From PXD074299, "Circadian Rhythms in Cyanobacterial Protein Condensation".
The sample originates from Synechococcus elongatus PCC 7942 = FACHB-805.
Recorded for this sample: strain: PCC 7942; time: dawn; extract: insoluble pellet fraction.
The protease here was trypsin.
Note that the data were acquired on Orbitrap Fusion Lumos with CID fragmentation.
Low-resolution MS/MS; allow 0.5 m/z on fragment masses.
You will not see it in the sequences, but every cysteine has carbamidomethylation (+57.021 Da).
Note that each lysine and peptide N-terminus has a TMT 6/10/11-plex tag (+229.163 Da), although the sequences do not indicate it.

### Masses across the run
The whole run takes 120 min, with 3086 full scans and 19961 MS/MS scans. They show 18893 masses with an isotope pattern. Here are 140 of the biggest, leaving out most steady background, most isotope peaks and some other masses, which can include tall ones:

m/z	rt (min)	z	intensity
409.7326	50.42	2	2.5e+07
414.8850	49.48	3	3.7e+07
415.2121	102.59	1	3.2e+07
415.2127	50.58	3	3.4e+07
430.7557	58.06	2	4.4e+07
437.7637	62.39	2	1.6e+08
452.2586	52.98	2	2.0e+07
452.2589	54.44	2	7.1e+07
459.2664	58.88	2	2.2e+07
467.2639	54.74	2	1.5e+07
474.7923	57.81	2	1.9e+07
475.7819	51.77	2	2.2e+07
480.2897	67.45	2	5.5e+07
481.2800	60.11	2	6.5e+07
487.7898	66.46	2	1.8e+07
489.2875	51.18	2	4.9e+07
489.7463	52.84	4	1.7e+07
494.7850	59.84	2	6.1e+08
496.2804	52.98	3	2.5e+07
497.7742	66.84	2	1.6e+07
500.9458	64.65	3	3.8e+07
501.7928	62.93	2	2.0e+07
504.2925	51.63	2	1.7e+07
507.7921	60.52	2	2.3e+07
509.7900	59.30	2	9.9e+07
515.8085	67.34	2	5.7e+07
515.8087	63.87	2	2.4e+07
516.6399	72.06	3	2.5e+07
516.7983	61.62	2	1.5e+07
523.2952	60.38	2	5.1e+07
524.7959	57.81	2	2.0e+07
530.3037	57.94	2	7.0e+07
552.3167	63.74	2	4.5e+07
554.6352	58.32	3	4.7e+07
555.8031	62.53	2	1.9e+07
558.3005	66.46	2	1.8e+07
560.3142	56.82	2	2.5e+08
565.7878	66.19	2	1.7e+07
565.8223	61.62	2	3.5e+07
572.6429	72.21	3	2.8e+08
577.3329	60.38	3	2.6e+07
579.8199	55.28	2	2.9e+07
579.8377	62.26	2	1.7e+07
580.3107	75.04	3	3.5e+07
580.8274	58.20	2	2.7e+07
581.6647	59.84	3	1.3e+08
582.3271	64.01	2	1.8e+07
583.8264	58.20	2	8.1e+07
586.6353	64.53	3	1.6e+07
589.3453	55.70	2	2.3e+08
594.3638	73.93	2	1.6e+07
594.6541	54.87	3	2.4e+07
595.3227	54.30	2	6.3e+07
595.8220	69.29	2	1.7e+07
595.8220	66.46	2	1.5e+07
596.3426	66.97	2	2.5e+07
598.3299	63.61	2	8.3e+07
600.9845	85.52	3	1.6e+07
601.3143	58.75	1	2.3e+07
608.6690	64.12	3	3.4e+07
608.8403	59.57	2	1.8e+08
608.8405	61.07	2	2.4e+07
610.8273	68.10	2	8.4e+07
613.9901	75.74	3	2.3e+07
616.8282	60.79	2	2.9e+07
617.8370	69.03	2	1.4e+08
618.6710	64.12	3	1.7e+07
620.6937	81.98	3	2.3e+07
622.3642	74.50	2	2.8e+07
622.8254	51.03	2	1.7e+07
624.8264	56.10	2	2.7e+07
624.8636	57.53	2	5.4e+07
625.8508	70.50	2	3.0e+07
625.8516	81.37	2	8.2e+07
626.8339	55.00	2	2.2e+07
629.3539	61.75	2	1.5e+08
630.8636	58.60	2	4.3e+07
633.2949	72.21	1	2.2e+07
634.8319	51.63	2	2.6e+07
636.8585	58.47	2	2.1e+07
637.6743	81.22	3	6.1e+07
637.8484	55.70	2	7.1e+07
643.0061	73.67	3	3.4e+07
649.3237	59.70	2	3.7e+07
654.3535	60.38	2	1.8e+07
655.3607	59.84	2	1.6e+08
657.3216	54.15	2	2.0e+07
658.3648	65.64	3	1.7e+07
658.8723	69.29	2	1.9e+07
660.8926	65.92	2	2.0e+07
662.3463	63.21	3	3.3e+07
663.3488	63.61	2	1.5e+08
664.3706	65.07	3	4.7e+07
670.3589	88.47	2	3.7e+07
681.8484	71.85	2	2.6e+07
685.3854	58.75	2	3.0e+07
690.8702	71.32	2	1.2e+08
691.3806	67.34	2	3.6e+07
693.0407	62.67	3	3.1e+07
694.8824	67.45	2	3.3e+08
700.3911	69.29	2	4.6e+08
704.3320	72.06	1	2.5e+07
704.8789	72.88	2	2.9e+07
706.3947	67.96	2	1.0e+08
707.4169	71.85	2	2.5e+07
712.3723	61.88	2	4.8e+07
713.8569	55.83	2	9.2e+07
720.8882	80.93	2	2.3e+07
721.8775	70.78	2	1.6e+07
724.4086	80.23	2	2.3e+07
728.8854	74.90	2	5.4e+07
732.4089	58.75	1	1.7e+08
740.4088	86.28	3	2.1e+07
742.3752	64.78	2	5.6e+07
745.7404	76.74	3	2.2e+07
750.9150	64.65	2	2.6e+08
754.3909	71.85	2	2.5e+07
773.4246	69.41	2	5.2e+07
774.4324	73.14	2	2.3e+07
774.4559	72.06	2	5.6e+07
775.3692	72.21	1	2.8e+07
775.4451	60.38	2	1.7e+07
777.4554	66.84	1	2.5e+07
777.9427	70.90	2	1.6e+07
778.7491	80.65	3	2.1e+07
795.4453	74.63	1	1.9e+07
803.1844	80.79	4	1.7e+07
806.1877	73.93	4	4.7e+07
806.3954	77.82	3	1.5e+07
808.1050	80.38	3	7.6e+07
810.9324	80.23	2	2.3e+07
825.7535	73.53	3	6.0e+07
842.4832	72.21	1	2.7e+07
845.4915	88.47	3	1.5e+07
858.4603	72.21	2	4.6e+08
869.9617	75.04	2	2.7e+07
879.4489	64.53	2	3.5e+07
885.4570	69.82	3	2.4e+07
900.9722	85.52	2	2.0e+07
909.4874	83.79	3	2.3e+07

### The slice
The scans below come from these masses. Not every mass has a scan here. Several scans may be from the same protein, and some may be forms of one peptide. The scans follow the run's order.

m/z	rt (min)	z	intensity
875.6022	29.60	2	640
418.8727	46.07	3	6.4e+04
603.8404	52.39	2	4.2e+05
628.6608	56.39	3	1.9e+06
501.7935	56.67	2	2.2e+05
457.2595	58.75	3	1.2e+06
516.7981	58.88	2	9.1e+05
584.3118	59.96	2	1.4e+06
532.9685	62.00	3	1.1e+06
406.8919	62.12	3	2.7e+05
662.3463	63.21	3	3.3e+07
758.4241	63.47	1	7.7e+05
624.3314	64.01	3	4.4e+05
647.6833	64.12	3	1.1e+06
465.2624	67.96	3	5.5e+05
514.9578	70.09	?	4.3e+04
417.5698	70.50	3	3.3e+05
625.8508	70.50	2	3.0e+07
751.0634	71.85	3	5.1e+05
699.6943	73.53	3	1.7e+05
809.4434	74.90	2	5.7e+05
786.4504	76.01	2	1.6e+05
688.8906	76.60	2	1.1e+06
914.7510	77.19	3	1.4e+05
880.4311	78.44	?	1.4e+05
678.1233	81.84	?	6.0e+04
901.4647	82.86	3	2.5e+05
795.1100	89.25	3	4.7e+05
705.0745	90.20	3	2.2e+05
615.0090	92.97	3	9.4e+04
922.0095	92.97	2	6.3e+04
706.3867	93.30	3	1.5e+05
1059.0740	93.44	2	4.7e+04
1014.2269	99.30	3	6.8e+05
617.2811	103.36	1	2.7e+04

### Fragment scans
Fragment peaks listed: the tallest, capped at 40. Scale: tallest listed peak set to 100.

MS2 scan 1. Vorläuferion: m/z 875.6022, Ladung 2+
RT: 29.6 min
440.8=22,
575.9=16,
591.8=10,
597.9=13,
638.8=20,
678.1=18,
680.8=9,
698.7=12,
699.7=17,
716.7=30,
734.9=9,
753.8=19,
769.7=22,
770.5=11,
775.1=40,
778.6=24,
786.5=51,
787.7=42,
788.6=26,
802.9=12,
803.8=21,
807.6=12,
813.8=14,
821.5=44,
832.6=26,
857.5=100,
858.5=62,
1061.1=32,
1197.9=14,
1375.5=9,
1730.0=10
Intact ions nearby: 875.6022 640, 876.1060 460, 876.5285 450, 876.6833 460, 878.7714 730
Proposed peptides: unidentified

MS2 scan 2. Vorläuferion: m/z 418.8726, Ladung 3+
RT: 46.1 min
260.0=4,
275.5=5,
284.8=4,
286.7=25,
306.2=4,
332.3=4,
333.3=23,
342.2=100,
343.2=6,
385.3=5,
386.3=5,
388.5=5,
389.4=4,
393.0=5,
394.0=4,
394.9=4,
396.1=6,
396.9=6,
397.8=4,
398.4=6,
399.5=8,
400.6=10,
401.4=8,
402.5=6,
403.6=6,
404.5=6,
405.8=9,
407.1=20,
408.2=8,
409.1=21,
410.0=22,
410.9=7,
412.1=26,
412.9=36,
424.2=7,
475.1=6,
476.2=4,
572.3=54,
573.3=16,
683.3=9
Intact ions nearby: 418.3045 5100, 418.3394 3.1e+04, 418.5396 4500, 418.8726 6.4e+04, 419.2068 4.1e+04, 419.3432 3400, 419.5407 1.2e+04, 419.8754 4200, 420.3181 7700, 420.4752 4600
Proposed peptides:
  GHSGDPGNER 0.99
Ions assigned:
475.1,y4+
572.3,y5+
286.7,y5++
424.2,b2+
683.3,b5+
342.2,b5++
333.3,b5-H2O++
412.9,precursor-H2O+++
573.3,y5+ M+1

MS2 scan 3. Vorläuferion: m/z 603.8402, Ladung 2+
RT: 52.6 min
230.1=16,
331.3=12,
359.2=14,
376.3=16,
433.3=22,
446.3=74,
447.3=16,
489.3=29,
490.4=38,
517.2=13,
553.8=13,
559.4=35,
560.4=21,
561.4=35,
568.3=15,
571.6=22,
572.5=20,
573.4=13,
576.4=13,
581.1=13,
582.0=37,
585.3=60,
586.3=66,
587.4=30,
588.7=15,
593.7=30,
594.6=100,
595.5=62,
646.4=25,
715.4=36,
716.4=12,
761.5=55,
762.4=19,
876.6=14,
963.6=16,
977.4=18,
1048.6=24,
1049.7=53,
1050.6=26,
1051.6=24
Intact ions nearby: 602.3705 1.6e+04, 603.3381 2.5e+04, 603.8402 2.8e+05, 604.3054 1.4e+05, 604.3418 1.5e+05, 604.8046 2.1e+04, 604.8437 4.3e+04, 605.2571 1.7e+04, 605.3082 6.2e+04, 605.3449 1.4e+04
Proposed peptides:
  TN[Deamidated]AEQGK 0.99
Ions assigned:
376.3,y1+
433.3,y2+
561.4,y3+
761.5,y5+
876.6,y6+
331.3,b1+
446.3,b2+
517.2,b3+
646.4,b4+
359.2,y1-NH3+
489.3,a3+
594.6,precursor-H2O++
447.3,b2+ M+1
762.4,y5+ M+1

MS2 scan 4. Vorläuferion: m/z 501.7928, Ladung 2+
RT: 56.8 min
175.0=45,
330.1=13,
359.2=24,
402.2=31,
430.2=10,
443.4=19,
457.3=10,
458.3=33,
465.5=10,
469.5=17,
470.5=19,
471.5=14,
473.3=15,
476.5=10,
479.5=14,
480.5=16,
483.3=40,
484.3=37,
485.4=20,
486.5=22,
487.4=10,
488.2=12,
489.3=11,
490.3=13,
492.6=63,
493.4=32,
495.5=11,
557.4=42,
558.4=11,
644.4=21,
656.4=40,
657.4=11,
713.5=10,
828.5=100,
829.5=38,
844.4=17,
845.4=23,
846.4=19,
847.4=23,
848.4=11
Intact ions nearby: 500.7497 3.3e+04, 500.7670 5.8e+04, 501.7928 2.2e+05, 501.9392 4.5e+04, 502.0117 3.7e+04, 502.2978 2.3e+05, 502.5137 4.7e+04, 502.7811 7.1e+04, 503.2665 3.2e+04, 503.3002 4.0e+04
Proposed peptides:
  EVVVGDR 0.99
Ions assigned:
175.0,y1+
644.4,y6+
359.2,b1+
458.3,b2+
557.4,b3+
656.4,b4+
713.5,b5+
828.5,b6+
330.1,y3-NH3+
430.2,a2+
492.6,precursor-H2O++
558.4,b3+ M+1
657.4,b4+ M+1
829.5,b6+ M+1

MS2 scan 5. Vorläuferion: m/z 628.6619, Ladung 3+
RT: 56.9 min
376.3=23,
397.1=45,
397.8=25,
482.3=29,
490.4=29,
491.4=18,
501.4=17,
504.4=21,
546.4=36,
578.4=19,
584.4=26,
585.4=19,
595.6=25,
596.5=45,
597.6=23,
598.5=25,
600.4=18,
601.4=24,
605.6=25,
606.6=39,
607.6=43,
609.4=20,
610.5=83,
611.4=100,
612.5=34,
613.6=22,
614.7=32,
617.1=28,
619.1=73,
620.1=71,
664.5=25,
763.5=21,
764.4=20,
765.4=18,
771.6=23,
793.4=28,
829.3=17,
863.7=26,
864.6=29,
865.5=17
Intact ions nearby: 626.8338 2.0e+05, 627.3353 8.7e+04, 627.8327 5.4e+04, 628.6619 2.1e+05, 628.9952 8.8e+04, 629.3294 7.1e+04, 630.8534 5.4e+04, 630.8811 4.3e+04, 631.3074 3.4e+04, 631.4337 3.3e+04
Proposed peptides:
  REYN[Deamidated]AVQECQK 0.90
Ions assigned:
376.3,y1+
504.4,y2+
664.5,y3+
864.6,b5+
482.3,b6++
397.1,b4++ or y4++
546.4,y7++ or b7++
793.4,y4+ or b4+
865.5,b5+ M+1

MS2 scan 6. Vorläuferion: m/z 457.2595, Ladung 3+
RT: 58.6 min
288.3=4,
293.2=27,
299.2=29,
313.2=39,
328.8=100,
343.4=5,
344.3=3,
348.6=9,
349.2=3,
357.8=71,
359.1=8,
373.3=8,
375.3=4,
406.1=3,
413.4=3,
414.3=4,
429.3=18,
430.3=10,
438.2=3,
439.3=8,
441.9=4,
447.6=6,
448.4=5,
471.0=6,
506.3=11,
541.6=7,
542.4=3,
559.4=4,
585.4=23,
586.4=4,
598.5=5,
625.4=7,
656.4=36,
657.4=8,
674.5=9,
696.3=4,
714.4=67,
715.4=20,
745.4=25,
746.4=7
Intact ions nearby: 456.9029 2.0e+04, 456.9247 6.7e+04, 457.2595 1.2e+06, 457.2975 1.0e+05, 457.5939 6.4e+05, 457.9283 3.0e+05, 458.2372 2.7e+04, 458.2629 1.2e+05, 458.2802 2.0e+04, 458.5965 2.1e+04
Proposed peptides:
  AQPVADEAAIR 0.99
Ions assigned:
288.3,y2+
359.1,y3+
430.3,y4+
559.4,y5+
674.5,y6+
745.4,y7+
373.3,y7++
429.3,b2+
625.4,b4+
313.2,b4++
348.6,b5++
506.3,b8++
598.5,b10++
328.8,y6-H2O++
746.4,y7+ M+1

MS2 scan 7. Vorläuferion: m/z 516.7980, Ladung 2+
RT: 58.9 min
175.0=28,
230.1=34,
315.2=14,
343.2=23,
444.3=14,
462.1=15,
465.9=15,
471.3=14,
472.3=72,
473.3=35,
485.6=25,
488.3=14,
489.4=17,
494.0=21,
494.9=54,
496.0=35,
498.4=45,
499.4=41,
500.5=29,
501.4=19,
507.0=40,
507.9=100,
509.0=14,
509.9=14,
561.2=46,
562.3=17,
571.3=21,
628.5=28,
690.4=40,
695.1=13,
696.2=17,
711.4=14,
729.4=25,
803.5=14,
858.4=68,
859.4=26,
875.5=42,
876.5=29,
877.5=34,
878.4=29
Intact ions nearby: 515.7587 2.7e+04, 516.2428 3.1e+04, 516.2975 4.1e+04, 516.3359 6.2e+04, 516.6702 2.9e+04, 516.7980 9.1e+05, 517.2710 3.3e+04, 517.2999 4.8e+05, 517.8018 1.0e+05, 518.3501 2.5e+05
Proposed peptides:
  IEVGTER 0.99
Ions assigned:
175.0,y1+
462.1,y4+
561.2,y5+
690.4,y6+
343.2,b1+
472.3,b2+
571.3,b3+
729.4,b5+
858.4,b6+
711.4,b5-H2O+
315.2,a1+
444.3,a2+
507.9,precursor-H2O++
562.3,y5+ M+1
859.4,b6+ M+1

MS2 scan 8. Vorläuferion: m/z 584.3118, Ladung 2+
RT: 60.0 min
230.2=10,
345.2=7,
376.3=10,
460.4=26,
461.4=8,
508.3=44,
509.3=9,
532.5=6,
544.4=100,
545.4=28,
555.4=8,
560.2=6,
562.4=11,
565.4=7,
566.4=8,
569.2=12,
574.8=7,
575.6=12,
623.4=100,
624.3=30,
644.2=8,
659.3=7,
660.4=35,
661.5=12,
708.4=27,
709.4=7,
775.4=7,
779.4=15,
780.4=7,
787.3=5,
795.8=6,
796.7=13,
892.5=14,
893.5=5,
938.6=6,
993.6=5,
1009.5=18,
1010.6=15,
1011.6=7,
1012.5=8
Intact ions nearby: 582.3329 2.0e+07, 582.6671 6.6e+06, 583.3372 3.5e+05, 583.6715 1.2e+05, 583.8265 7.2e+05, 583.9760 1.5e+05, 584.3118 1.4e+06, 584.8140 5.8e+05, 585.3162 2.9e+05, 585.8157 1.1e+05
Proposed peptides:
  YDAEAITR 0.99
Ions assigned:
460.4,y4+
660.4,y6+
775.4,y7+
508.3,b2+
708.4,b4+
779.4,b5+
892.5,b6+
993.6,b7+
575.6,precursor-H2O++
461.4,y4+ M+1
509.3,b2+ M+1
661.5,y6+ M+1
709.4,b4+ M+1
780.4,b5+ M+1
893.5,b6+ M+1

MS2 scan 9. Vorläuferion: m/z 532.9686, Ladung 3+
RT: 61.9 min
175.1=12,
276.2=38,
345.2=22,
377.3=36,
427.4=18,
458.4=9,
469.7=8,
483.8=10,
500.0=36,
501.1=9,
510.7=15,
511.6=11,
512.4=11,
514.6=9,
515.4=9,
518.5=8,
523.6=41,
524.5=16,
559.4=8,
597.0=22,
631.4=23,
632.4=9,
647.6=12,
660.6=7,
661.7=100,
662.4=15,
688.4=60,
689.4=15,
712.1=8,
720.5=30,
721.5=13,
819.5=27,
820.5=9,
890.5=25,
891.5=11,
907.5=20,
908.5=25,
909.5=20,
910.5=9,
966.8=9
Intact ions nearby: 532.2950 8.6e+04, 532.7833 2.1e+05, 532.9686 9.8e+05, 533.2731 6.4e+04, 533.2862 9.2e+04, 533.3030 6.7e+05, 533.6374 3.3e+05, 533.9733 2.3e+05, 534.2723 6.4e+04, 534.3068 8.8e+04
Proposed peptides:
  RPEIQIPEETR 0.95
Ions assigned:
175.1,y1+
276.2,y2+
631.4,y5+
427.4,b5++
966.8,b6+
483.8,b6++
597.0,b8++
661.7,b9++
712.1,b10++
523.6,b7-H2O++
632.4,y5+ M+1

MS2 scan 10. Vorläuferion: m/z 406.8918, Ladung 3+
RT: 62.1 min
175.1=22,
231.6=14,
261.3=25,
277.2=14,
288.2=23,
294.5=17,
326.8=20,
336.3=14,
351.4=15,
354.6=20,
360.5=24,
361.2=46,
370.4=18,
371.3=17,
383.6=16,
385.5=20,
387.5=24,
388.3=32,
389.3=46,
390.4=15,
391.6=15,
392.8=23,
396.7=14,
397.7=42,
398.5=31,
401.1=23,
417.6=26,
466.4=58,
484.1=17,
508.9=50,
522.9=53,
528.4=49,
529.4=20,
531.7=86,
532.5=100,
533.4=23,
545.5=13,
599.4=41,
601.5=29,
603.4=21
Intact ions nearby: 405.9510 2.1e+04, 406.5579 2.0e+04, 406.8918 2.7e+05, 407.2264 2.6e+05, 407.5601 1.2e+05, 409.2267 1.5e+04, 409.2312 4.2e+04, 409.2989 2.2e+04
Proposed peptides: unidentified

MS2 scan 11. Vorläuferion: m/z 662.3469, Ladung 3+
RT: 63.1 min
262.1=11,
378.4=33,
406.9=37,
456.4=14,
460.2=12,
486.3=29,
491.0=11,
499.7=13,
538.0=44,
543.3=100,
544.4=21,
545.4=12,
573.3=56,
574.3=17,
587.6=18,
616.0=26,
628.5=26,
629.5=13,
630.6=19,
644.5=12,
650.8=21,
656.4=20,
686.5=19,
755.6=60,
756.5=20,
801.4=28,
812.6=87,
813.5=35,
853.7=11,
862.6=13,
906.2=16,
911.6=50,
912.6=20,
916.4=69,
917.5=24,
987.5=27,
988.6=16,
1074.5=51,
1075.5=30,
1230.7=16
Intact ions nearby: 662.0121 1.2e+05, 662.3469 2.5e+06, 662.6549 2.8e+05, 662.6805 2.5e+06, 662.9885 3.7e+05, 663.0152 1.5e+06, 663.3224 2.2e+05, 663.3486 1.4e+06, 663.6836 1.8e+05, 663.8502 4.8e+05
Proposed peptides:
  NAQIVGVSADDLSSHSR 0.99
Ions assigned:
262.1,y2+
486.3,y4+
573.3,y5+
686.5,y6+
801.4,y7+
916.4,y8+
987.5,y9+
1074.5,y10+
538.0,y10++
587.6,y11++
1230.7,y12+
616.0,y12++
543.3,b3+
656.4,b4+
755.6,b5+
378.4,b5++
812.6,b6+
406.9,b6++
911.6,b7+
456.4,b7++
499.7,b8++
650.8,b11++
862.6,b15++
906.2,b16++
491.0,b8-H2O++
628.5,a4+
544.4,b3+ M+1
574.3,y5+ M+1
756.5,b5+ M+1
813.5,b6+ M+1
912.6,b7+ M+1
917.5,y8+ M+1
988.6,y9+ M+1
1075.5,y10+ M+1

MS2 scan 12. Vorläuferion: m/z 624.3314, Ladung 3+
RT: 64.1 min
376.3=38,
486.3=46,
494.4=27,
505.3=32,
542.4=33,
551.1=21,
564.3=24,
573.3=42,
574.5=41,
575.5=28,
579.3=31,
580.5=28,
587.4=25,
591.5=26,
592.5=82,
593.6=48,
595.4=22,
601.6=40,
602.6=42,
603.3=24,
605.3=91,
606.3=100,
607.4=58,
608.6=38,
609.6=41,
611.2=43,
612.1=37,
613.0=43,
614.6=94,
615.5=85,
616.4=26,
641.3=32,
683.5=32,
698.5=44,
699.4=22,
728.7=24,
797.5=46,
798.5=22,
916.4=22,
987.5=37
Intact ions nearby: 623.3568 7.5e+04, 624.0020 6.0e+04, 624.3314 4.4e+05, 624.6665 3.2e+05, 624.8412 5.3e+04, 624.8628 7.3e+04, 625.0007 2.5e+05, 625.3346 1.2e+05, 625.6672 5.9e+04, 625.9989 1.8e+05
Against scan 11, the neutral mass is about 114.05 Da lighter. Shared peaks include that scan's y4+, y5+, y8+, y9+ and y11++. Moved by the same mass: scan 11's b4+ to 542.4 (b3+ here), b6+ to 698.5 (b5+ here), b7+ to 797.5 (b6+ here).
Proposed peptides:
  AQIVGVSADDLSSHSR 0.99
Ions assigned:
486.3,y4+
573.3,y5+
916.4,y8+
987.5,y9+
494.4,y9++
587.4,y11++
542.4,b3+
698.5,b5+
797.5,b6+
699.4,b5+ M+1
798.5,b6+ M+1

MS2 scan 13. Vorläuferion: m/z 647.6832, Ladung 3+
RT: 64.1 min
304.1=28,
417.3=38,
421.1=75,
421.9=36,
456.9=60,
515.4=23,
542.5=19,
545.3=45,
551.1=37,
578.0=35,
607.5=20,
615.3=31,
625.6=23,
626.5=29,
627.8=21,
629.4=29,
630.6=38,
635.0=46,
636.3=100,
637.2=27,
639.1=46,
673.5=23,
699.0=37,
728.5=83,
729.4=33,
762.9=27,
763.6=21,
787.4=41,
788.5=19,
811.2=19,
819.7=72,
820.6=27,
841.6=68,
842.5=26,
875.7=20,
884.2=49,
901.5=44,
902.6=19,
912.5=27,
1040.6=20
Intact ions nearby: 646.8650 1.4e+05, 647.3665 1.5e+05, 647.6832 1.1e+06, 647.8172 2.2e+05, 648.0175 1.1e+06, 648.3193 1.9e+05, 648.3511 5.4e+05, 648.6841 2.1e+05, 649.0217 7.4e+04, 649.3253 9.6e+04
Proposed peptides:
  AENALLAQNNQQLER 0.99
Ions assigned:
304.1,y2+
417.3,y3+
545.3,y4+
673.5,y5+
787.4,y6+
901.5,y7+
515.4,y8++
551.1,y9++
607.5,y10++
615.3,b4+
728.5,b5+
841.6,b6+
912.5,b7+
456.9,b7++
1040.6,b8+
578.0,b9++
635.0,b10++
699.0,b11++
762.9,b12++
819.7,b13++
884.2,b14++
729.4,b5+ M+1
788.5,y6+ M+1
842.5,b6+ M+1
902.6,y7+ M+1

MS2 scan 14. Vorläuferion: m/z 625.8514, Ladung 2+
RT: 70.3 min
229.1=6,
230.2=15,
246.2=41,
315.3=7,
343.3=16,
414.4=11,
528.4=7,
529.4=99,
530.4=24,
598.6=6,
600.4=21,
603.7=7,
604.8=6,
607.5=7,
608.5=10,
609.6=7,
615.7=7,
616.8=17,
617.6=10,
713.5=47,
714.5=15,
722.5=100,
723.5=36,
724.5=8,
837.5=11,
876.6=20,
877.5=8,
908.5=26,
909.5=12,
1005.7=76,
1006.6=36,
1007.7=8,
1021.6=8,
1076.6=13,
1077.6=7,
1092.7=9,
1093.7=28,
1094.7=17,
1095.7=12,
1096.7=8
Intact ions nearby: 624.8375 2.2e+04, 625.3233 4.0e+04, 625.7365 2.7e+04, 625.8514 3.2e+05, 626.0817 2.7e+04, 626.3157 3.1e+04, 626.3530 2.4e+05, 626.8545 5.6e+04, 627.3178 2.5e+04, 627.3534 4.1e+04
Proposed peptides:
  LADAIYEAR 0.99
Ions assigned:
246.2,y2+
722.5,y6+
837.5,y7+
908.5,y8+
343.3,b1+
414.4,b2+
529.4,b3+
600.4,b4+
713.5,b5+
876.6,b6+
1005.7,b7+
1076.6,b8+
229.1,y2-NH3+
315.3,a1+
616.8,precursor-H2O++
530.4,b3+ M+1
714.5,b5+ M+1
723.5,y6+ M+1
877.5,b6+ M+1
909.5,y8+ M+1
1006.6,b7+ M+1
1077.6,b8+ M+1

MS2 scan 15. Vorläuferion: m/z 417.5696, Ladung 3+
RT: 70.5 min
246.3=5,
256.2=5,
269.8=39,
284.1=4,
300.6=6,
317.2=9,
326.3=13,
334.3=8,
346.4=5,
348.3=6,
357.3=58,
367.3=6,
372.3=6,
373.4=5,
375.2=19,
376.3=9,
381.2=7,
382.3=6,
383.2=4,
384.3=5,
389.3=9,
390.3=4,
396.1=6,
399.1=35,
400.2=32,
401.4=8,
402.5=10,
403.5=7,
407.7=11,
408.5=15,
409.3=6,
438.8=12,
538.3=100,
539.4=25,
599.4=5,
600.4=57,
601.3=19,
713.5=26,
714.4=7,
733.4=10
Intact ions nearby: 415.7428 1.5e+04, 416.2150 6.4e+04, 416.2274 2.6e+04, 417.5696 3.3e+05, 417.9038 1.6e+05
The same neutral mass as scan 14, in a different charge state and at about the same time. Recurring here: that scan's b4+, b5+ and y2+.
Proposed peptides:
  LADAIYEAR 0.99
Ions assigned:
246.3,y2+
375.2,y3+
538.3,y4+
269.8,y4++
326.3,y5++
600.4,b4+
713.5,b5+
357.3,b5++
438.8,b6++
317.2,y5-H2O++
539.4,y4+ M+1
601.3,b4+ M+1
714.4,b5+ M+1

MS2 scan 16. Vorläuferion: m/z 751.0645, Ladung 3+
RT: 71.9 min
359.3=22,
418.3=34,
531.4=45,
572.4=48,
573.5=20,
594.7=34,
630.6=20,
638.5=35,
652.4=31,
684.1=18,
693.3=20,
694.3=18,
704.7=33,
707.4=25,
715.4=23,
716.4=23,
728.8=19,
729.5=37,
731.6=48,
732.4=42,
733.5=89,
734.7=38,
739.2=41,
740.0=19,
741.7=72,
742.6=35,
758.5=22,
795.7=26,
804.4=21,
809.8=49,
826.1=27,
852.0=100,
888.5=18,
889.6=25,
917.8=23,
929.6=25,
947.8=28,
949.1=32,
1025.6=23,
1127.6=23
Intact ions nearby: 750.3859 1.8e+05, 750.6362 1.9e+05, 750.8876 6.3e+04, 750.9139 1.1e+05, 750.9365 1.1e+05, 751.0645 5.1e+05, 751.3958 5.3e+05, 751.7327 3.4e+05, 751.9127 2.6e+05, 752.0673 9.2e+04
Proposed peptides:
  ATVQEPLGYSSSASILENR 0.90
Ions assigned:
418.3,y3+
531.4,y4+
731.6,y6+
889.6,y8+
758.5,b5+
1025.6,b8+
594.7,b9++
638.5,b10++
804.4,b14++
917.8,b16++
716.4,b12-H2O++
795.7,b14-H2O++
852.0,b15-H2O++

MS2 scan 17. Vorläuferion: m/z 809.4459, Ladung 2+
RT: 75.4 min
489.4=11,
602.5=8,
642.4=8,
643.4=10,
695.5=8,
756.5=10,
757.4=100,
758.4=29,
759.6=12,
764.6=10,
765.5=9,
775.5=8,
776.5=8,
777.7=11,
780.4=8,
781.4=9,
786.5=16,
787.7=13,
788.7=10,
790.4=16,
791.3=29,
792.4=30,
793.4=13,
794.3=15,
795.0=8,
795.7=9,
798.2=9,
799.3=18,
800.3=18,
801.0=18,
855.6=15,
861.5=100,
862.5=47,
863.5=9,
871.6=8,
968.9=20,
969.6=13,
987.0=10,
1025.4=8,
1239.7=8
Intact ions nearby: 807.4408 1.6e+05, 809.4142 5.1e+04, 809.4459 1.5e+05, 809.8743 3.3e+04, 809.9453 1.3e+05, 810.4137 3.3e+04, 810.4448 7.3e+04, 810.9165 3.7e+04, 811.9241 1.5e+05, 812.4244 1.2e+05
Proposed peptides:
  NQGIDPAYLIER 0.90
Ions assigned:
764.6,y6+
861.5,y7+
642.4,b4+
757.4,b5+
800.3,precursor-H2O++
758.4,b5+ M+1
862.5,y7+ M+1

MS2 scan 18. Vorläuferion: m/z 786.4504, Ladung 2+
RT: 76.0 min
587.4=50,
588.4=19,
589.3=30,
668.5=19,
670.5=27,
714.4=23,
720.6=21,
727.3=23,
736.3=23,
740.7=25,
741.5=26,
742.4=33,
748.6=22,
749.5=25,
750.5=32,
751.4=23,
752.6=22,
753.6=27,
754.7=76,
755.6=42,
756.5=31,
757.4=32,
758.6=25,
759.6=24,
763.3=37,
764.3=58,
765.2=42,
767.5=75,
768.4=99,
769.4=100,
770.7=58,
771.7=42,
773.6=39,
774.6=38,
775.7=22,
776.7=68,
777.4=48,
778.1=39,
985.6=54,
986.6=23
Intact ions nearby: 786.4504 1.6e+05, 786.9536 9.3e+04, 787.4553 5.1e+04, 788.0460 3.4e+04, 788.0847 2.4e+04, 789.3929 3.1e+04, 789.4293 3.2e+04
Proposed peptides:
  ALQQVTDLEGLR 0.90
Ions assigned:
587.4,y5+
670.5,b4+
769.4,b5+
985.6,b7+
741.5,a5+
588.4,y5+ M+1
986.6,b7+ M+1

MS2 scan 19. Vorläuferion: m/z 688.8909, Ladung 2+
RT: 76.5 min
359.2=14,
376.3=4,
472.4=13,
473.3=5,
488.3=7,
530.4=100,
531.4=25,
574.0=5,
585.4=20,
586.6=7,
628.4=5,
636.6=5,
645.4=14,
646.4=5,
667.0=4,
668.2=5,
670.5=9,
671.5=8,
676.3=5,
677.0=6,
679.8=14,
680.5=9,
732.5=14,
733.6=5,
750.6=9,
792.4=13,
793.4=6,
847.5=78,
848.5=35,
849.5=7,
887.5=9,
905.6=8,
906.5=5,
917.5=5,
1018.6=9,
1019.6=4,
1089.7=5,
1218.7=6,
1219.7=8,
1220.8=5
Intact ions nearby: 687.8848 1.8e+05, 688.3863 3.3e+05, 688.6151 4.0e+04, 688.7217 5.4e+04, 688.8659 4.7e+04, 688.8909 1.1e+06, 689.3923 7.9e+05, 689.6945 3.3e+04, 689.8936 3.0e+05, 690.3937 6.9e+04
Proposed peptides:
  ELLFN[Deamidated]GGQLR 0.99
Ions assigned:
473.3,y4+
530.4,y5+
645.4,y6+
792.4,y7+
905.6,y8+
1018.6,y9+
359.2,b1+
472.4,b2+
585.4,b3+
732.5,b4+
847.5,b5+
1089.7,b8+
628.4,y6-NH3+
887.5,b6-NH3+
679.8,precursor-H2O++
531.4,y5+ M+1
586.6,b3+ M+1
646.4,y6+ M+1
733.6,b4+ M+1
793.4,y7+ M+1
848.5,b5+ M+1
906.5,y8+ M+1
1019.6,y9+ M+1

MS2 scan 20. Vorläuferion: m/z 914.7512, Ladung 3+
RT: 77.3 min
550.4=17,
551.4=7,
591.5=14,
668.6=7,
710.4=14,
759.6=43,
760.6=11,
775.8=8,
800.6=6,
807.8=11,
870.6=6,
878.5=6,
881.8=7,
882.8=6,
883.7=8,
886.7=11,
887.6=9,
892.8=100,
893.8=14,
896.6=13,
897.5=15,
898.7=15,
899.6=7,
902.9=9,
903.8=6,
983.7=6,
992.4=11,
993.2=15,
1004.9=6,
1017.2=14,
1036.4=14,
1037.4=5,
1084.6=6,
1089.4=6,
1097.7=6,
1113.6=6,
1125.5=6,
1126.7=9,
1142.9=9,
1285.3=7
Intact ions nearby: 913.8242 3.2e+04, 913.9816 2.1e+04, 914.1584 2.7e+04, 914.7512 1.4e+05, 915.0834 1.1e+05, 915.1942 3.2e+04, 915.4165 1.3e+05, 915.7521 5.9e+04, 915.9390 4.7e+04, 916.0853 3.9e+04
Proposed peptides:
  TFIPAPPQDTTCACNECPFMR 0.90
Ions assigned:
550.4,y4+
710.4,y5+
1113.6,y8+
992.4,y16++
591.5,b3+
759.6,b5+
1017.2,b16++
886.7,b14-H2O++ or y14-H2O++
551.4,y4+ M+1
760.6,b5+ M+1

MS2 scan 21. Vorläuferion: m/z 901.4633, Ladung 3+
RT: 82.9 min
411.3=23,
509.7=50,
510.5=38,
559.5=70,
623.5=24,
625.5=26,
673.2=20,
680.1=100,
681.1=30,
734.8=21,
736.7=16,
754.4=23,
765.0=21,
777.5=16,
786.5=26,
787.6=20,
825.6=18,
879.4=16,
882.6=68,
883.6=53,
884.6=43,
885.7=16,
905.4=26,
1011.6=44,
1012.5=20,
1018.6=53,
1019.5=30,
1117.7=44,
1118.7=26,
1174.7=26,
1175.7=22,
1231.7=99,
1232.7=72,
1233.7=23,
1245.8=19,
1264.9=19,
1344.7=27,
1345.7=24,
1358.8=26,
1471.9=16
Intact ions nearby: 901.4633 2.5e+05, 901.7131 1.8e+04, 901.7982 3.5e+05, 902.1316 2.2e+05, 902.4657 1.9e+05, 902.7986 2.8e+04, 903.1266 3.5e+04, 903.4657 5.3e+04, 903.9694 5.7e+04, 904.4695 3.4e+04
Proposed peptides:
  GCQSDQIVQILGYEGAETIVHR 0.99
Ions assigned:
411.3,y3+
625.5,y5+
754.4,y6+
825.6,y7+
882.6,y8+
1011.6,y9+
1174.7,y10+
1231.7,y11+
1344.7,y12+
673.2,y12++
777.5,b5+
905.4,b6+
1018.6,b7+
1117.7,b8+
559.5,b8++
1245.8,b9+
623.5,b9++
1358.8,b10+
680.1,b10++
1471.9,b11+
736.7,b11++
765.0,b12++
1264.9,b21++
1012.5,y9+ M+1
1019.5,b7+ M+1
1118.7,b8+ M+1
1175.7,y10+ M+1
1232.7,y11+ M+1
1345.7,y12+ M+1

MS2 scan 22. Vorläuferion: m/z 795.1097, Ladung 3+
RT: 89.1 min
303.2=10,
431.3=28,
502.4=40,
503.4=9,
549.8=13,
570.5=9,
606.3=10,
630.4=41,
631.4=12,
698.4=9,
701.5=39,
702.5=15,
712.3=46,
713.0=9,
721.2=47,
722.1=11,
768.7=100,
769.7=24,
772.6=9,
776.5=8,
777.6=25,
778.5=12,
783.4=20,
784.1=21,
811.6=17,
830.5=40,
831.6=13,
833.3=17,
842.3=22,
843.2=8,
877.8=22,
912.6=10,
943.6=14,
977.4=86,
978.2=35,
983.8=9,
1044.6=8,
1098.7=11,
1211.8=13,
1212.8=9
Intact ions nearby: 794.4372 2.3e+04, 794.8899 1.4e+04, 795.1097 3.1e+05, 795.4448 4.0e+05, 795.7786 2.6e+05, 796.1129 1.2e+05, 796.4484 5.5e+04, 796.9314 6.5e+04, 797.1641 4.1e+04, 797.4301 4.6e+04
Proposed peptides:
  QIVQLTADLQTLEAQAQQR 0.99
Ions assigned:
303.2,y2+
431.3,y3+
502.4,y4+
630.4,y5+
701.5,y6+
830.5,y7+
943.6,y8+
1044.6,y9+
570.5,b3+
698.4,b4+
811.6,b5+
912.6,b6+
983.8,b7+
1098.7,b8+
1211.8,b9+
721.2,b11++
777.6,b12++
842.3,b13++
877.8,b14++
977.4,b16++
712.3,b11-H2O++
768.7,b12-H2O++
833.3,b13-H2O++
503.4,y4+ M+1
631.4,y5+ M+1
702.5,y6+ M+1
831.6,y7+ M+1
1212.8,b9+ M+1

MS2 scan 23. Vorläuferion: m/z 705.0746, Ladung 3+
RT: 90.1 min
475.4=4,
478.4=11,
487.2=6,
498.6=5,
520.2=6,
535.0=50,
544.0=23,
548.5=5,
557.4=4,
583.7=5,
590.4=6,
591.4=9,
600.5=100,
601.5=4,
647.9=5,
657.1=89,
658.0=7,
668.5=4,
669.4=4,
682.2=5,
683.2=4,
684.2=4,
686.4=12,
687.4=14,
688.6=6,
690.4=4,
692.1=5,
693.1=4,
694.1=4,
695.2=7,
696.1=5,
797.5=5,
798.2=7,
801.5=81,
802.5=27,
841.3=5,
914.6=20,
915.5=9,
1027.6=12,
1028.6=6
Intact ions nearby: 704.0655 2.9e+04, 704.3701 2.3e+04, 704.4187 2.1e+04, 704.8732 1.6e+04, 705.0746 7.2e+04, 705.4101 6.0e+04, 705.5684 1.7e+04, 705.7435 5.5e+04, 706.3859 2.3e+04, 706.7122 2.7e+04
Proposed peptides:
  QSTAIAATLLLPLASEER 0.90
Ions assigned:
520.2,y4+
914.6,y8+
1027.6,y9+
544.0,b9++
600.5,b10++
797.5,b14++
686.4,y6-H2O+
687.4,y6-NH3+
535.0,b9-H2O++
591.4,y5+ or b10-H2O++
657.1,y12++ or b11++
801.5,y7+ or b6+
688.6,y6-NH3+ M+1
915.5,y8+ M+1
1028.6,y9+ M+1

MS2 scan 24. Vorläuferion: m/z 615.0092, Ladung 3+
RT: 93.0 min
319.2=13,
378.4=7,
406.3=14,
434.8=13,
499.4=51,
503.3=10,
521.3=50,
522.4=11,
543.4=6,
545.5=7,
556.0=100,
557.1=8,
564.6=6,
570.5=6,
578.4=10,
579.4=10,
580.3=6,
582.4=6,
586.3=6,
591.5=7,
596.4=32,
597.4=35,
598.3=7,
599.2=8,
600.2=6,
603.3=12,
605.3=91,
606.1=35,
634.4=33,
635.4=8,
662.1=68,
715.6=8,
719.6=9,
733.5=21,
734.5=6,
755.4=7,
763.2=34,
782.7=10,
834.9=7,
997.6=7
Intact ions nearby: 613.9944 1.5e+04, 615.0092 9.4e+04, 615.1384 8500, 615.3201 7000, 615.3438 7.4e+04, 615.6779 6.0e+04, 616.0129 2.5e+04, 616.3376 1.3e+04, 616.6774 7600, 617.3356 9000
Proposed peptides:
  GGSNPLLELVLDSGSR 0.99
Ions assigned:
319.2,y3+
406.3,y4+
521.3,y5+
634.4,y6+
733.5,y7+
755.4,b6+
434.8,b7++
997.6,b8+
499.4,b8++
556.0,b9++
605.3,b10++
662.1,b11++
719.6,b12++
763.2,b13++
503.3,y5-H2O+
596.4,b10-H2O++
782.7,b14-H2O++
522.4,y5+ M+1
635.4,y6+ M+1
734.5,y7+ M+1

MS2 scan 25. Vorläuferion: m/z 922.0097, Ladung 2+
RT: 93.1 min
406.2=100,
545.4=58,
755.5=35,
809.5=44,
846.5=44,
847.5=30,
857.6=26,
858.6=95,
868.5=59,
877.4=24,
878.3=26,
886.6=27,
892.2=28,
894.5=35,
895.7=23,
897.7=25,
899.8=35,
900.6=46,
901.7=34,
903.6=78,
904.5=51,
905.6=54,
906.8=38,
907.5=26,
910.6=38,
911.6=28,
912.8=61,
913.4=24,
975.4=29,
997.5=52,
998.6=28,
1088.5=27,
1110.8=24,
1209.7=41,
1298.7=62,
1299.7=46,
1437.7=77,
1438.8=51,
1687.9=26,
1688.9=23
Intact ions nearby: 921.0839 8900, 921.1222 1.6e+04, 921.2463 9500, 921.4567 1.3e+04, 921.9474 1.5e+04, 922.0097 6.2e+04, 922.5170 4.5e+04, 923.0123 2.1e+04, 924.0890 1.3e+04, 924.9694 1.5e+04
Same neutral mass as scan 24, in a different charge state and at about the same time. The peaks in common include scan 24's b6+, b8+ and y4+.
Proposed peptides:
  GGSNPLLELVLDSGSR 0.90
Ions assigned:
406.2,y4+
846.5,y8+
975.4,y9+
1088.5,y10+
1298.7,y12+
545.4,b4+
755.5,b6+
868.5,b7+
997.5,b8+
1110.8,b9+
1209.7,b10+
1437.7,b12+
912.8,precursor-H2O++
847.5,y8+ M+1
998.6,b8+ M+1
1299.7,y12+ M+1
1438.8,b12+ M+1

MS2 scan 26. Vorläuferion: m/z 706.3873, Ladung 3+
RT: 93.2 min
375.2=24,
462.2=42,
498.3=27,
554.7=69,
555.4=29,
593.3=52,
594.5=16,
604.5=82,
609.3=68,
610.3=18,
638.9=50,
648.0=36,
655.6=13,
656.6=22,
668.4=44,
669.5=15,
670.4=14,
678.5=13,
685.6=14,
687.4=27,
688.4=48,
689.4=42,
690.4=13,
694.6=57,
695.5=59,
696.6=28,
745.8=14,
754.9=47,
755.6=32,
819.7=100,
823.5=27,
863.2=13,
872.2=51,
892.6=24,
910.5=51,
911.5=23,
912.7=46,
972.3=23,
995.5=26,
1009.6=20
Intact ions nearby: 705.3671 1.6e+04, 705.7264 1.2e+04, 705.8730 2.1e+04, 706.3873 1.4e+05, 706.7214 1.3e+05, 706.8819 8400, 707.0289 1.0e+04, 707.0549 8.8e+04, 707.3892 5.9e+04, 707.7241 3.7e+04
Proposed peptides:
  NPLNPDDIVSLTFSVTR 0.99
Ions assigned:
375.2,y3+
462.2,y4+
609.3,y5+
823.5,y7+
910.5,y8+
1009.6,y9+
668.4,b4+
995.5,b7+
554.7,b8++
604.5,b9++
648.0,b10++
754.9,b12++
872.2,b14++
972.3,b16++
638.9,b10-H2O++
695.5,b11-H2O++
819.7,b13-H2O++
863.2,b14-H2O++
912.7,b15-H2O++
610.3,y5+ M+1
669.5,b4+ M+1
911.5,y8+ M+1

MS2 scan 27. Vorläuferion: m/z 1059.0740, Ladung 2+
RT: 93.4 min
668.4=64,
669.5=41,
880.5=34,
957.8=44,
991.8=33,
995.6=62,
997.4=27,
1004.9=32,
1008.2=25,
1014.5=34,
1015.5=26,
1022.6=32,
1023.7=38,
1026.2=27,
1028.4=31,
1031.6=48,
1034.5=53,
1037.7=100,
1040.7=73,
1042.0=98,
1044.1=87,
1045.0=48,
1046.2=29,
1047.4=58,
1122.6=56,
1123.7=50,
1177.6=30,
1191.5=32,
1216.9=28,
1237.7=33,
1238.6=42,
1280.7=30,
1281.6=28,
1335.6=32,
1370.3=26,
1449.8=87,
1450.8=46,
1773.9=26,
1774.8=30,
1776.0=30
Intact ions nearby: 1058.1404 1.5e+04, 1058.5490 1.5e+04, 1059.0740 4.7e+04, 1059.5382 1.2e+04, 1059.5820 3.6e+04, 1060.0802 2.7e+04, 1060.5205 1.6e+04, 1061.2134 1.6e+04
Proposed peptides:
  NPLNPDDIVSLTFSVTR 0.90
Ions assigned:
1122.6,y10+
1237.7,y11+
1449.8,y13+
1773.9,y16+
668.4,b4+
880.5,b6+
995.6,b7+
1123.7,y10+ M+1
1450.8,y13+ M+1
1774.8,y16+ M+1

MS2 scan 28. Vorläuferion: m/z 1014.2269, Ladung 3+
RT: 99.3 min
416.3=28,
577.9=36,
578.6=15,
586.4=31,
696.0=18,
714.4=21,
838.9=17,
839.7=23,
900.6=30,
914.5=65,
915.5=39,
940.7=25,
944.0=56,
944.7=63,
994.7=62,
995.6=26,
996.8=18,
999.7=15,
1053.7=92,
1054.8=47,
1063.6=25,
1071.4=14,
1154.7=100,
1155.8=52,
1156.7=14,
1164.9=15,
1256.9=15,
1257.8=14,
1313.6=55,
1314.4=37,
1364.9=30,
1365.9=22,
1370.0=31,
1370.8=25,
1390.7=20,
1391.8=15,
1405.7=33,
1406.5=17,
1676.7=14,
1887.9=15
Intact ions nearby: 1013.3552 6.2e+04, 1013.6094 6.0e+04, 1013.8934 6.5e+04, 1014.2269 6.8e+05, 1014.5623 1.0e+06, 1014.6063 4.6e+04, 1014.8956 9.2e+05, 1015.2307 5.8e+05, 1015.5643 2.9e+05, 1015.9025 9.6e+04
Proposed peptides:
  VVITGLGAITPIGNDPTEYWQGLLAGR 0.90
Ions assigned:
416.3,y4+
586.4,y6+
714.4,y7+
900.6,y8+
1063.6,y9+
1390.7,y12+
696.0,y12++
1676.7,y15+
838.9,y15++
944.0,y17++
994.7,y18++
940.7,b8+
1053.7,b9+
1154.7,b10+
577.9,b10++
1364.9,b12+
1071.4,b19++
1256.9,b22++
1313.6,b23++
1370.0,b24++
1405.7,b25++
1054.8,b9+ M+1
1155.8,b10+ M+1
1365.9,b12+ M+1
1391.8,y12+ M+1

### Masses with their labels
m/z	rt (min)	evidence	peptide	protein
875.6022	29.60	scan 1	not assigned	-
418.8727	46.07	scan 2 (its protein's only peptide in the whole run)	GHSGDPGNER	rnhA (rests on one peptide)
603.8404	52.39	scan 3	TN[Deamidated]AEQGK	rpsB
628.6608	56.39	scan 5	REYN[Deamidated]AVQECQK	rpsB
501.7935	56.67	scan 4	EVVVGDR	Protein kinase domain-containing protein (Q31MB1)
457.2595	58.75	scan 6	AQPVADEAAIR	groEL2
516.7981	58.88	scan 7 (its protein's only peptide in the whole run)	IEVGTER	ATPase (Q31NF8) (rests on one peptide)
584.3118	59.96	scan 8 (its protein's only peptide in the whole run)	YDAEAITR	ABC1 atypical kinase-like domain-containing protein (Q31QC9) (rests on one peptide)
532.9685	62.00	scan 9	RPEIQIPEETR	nadA
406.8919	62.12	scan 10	not assigned	-
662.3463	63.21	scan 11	NAQIVGVSADDLSSHSR	thioredoxin-dependent peroxiredoxin (Q31QJ5)
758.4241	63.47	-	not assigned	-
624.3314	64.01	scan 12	AQIVGVSADDLSSHSR	thioredoxin-dependent peroxiredoxin (Q31QJ5)
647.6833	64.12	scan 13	AENALLAQNNQQLER	Uncharacterized protein (Q31LK0)
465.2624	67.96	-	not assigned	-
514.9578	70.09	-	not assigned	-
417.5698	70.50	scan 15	LADAIYEAR	rpsB
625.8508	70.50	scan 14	LADAIYEAR	rpsB
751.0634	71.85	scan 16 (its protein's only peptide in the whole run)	ATVQEPLGYSSSASILENR	lalA (rests on one peptide)
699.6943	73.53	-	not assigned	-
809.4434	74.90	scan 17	NQGIDPAYLIER	Protein kinase domain-containing protein (Q31MB1)
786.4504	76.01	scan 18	ALQQVTDLEGLR	Nucleotide binding protein, PINc (Q31KK6)
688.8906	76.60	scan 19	ELLFN[Deamidated]GGQLR	Protein kinase domain-containing protein (Q31MB1)
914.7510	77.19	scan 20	TFIPAPPQDTTCACNECPFMR	nadA
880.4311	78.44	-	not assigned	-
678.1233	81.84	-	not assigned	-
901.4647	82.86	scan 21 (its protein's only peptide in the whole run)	GCQSDQIVQILGYEGAETIVHR	proB (rests on one peptide)
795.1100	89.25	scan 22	QIVQLTADLQTLEAQAQQR	Uncharacterized protein (Q31LK0)
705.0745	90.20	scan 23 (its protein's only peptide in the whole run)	QSTAIAATLLLPLASEER	DNA topoisomerase (ATP-hydrolyzing) (Q31MJ5) (rests on one peptide)
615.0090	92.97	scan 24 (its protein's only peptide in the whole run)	GGSNPLLELVLDSGSR	CAAX prenyl protease 2/Lysostaphin resistance protein A-like domain-containing protein (Q31R03) (rests on one peptide)
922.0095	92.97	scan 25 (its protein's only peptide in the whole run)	GGSNPLLELVLDSGSR	CAAX prenyl protease 2/Lysostaphin resistance protein A-like domain-containing protein (Q31R03) (rests on one peptide)
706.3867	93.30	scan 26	NPLNPDDIVSLTFSVTR	chorismate mutase (Q31LX4)
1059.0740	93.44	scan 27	NPLNPDDIVSLTFSVTR	chorismate mutase (Q31LX4)
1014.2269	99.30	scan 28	VVITGLGAITPIGNDPTEYWQGLLAGR	3-oxoacyl-[acyl-carrier-protein] synthase 2 (Q31QV0)
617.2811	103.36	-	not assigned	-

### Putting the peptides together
- Scans 3, 5, 14 and 15: 3 peptides of Small ribosomal subunit protein uS2 (rpsB, Q31K59). These scans cover residues 59-65, 168-178 and 217-225 of its 251 residues.
- Scans 4, 17 and 19: 3 peptides of Protein kinase domain-containing protein (Synpcc7942_1778, Q31MB1). These scans cover residues 272-283, 460-469 and 606-612 of its 619 residues.
- Scans 9 and 20: 2 peptides of Quinolinate synthase (nadA, Q9L790). These scans cover residues 260-280 and 295-305 of its 320 residues.
- Scans 11 and 12: 2 peptides of thioredoxin-dependent peroxiredoxin (Synpcc7942_0642, Q31QJ5). These scans cover residues 95-111 of its 181 residues.
- Scans 13 and 22: 2 peptides of Uncharacterized protein (Synpcc7942_2039, Q31LK0). These scans cover residues 73-87 and 123-141 of its 268 residues.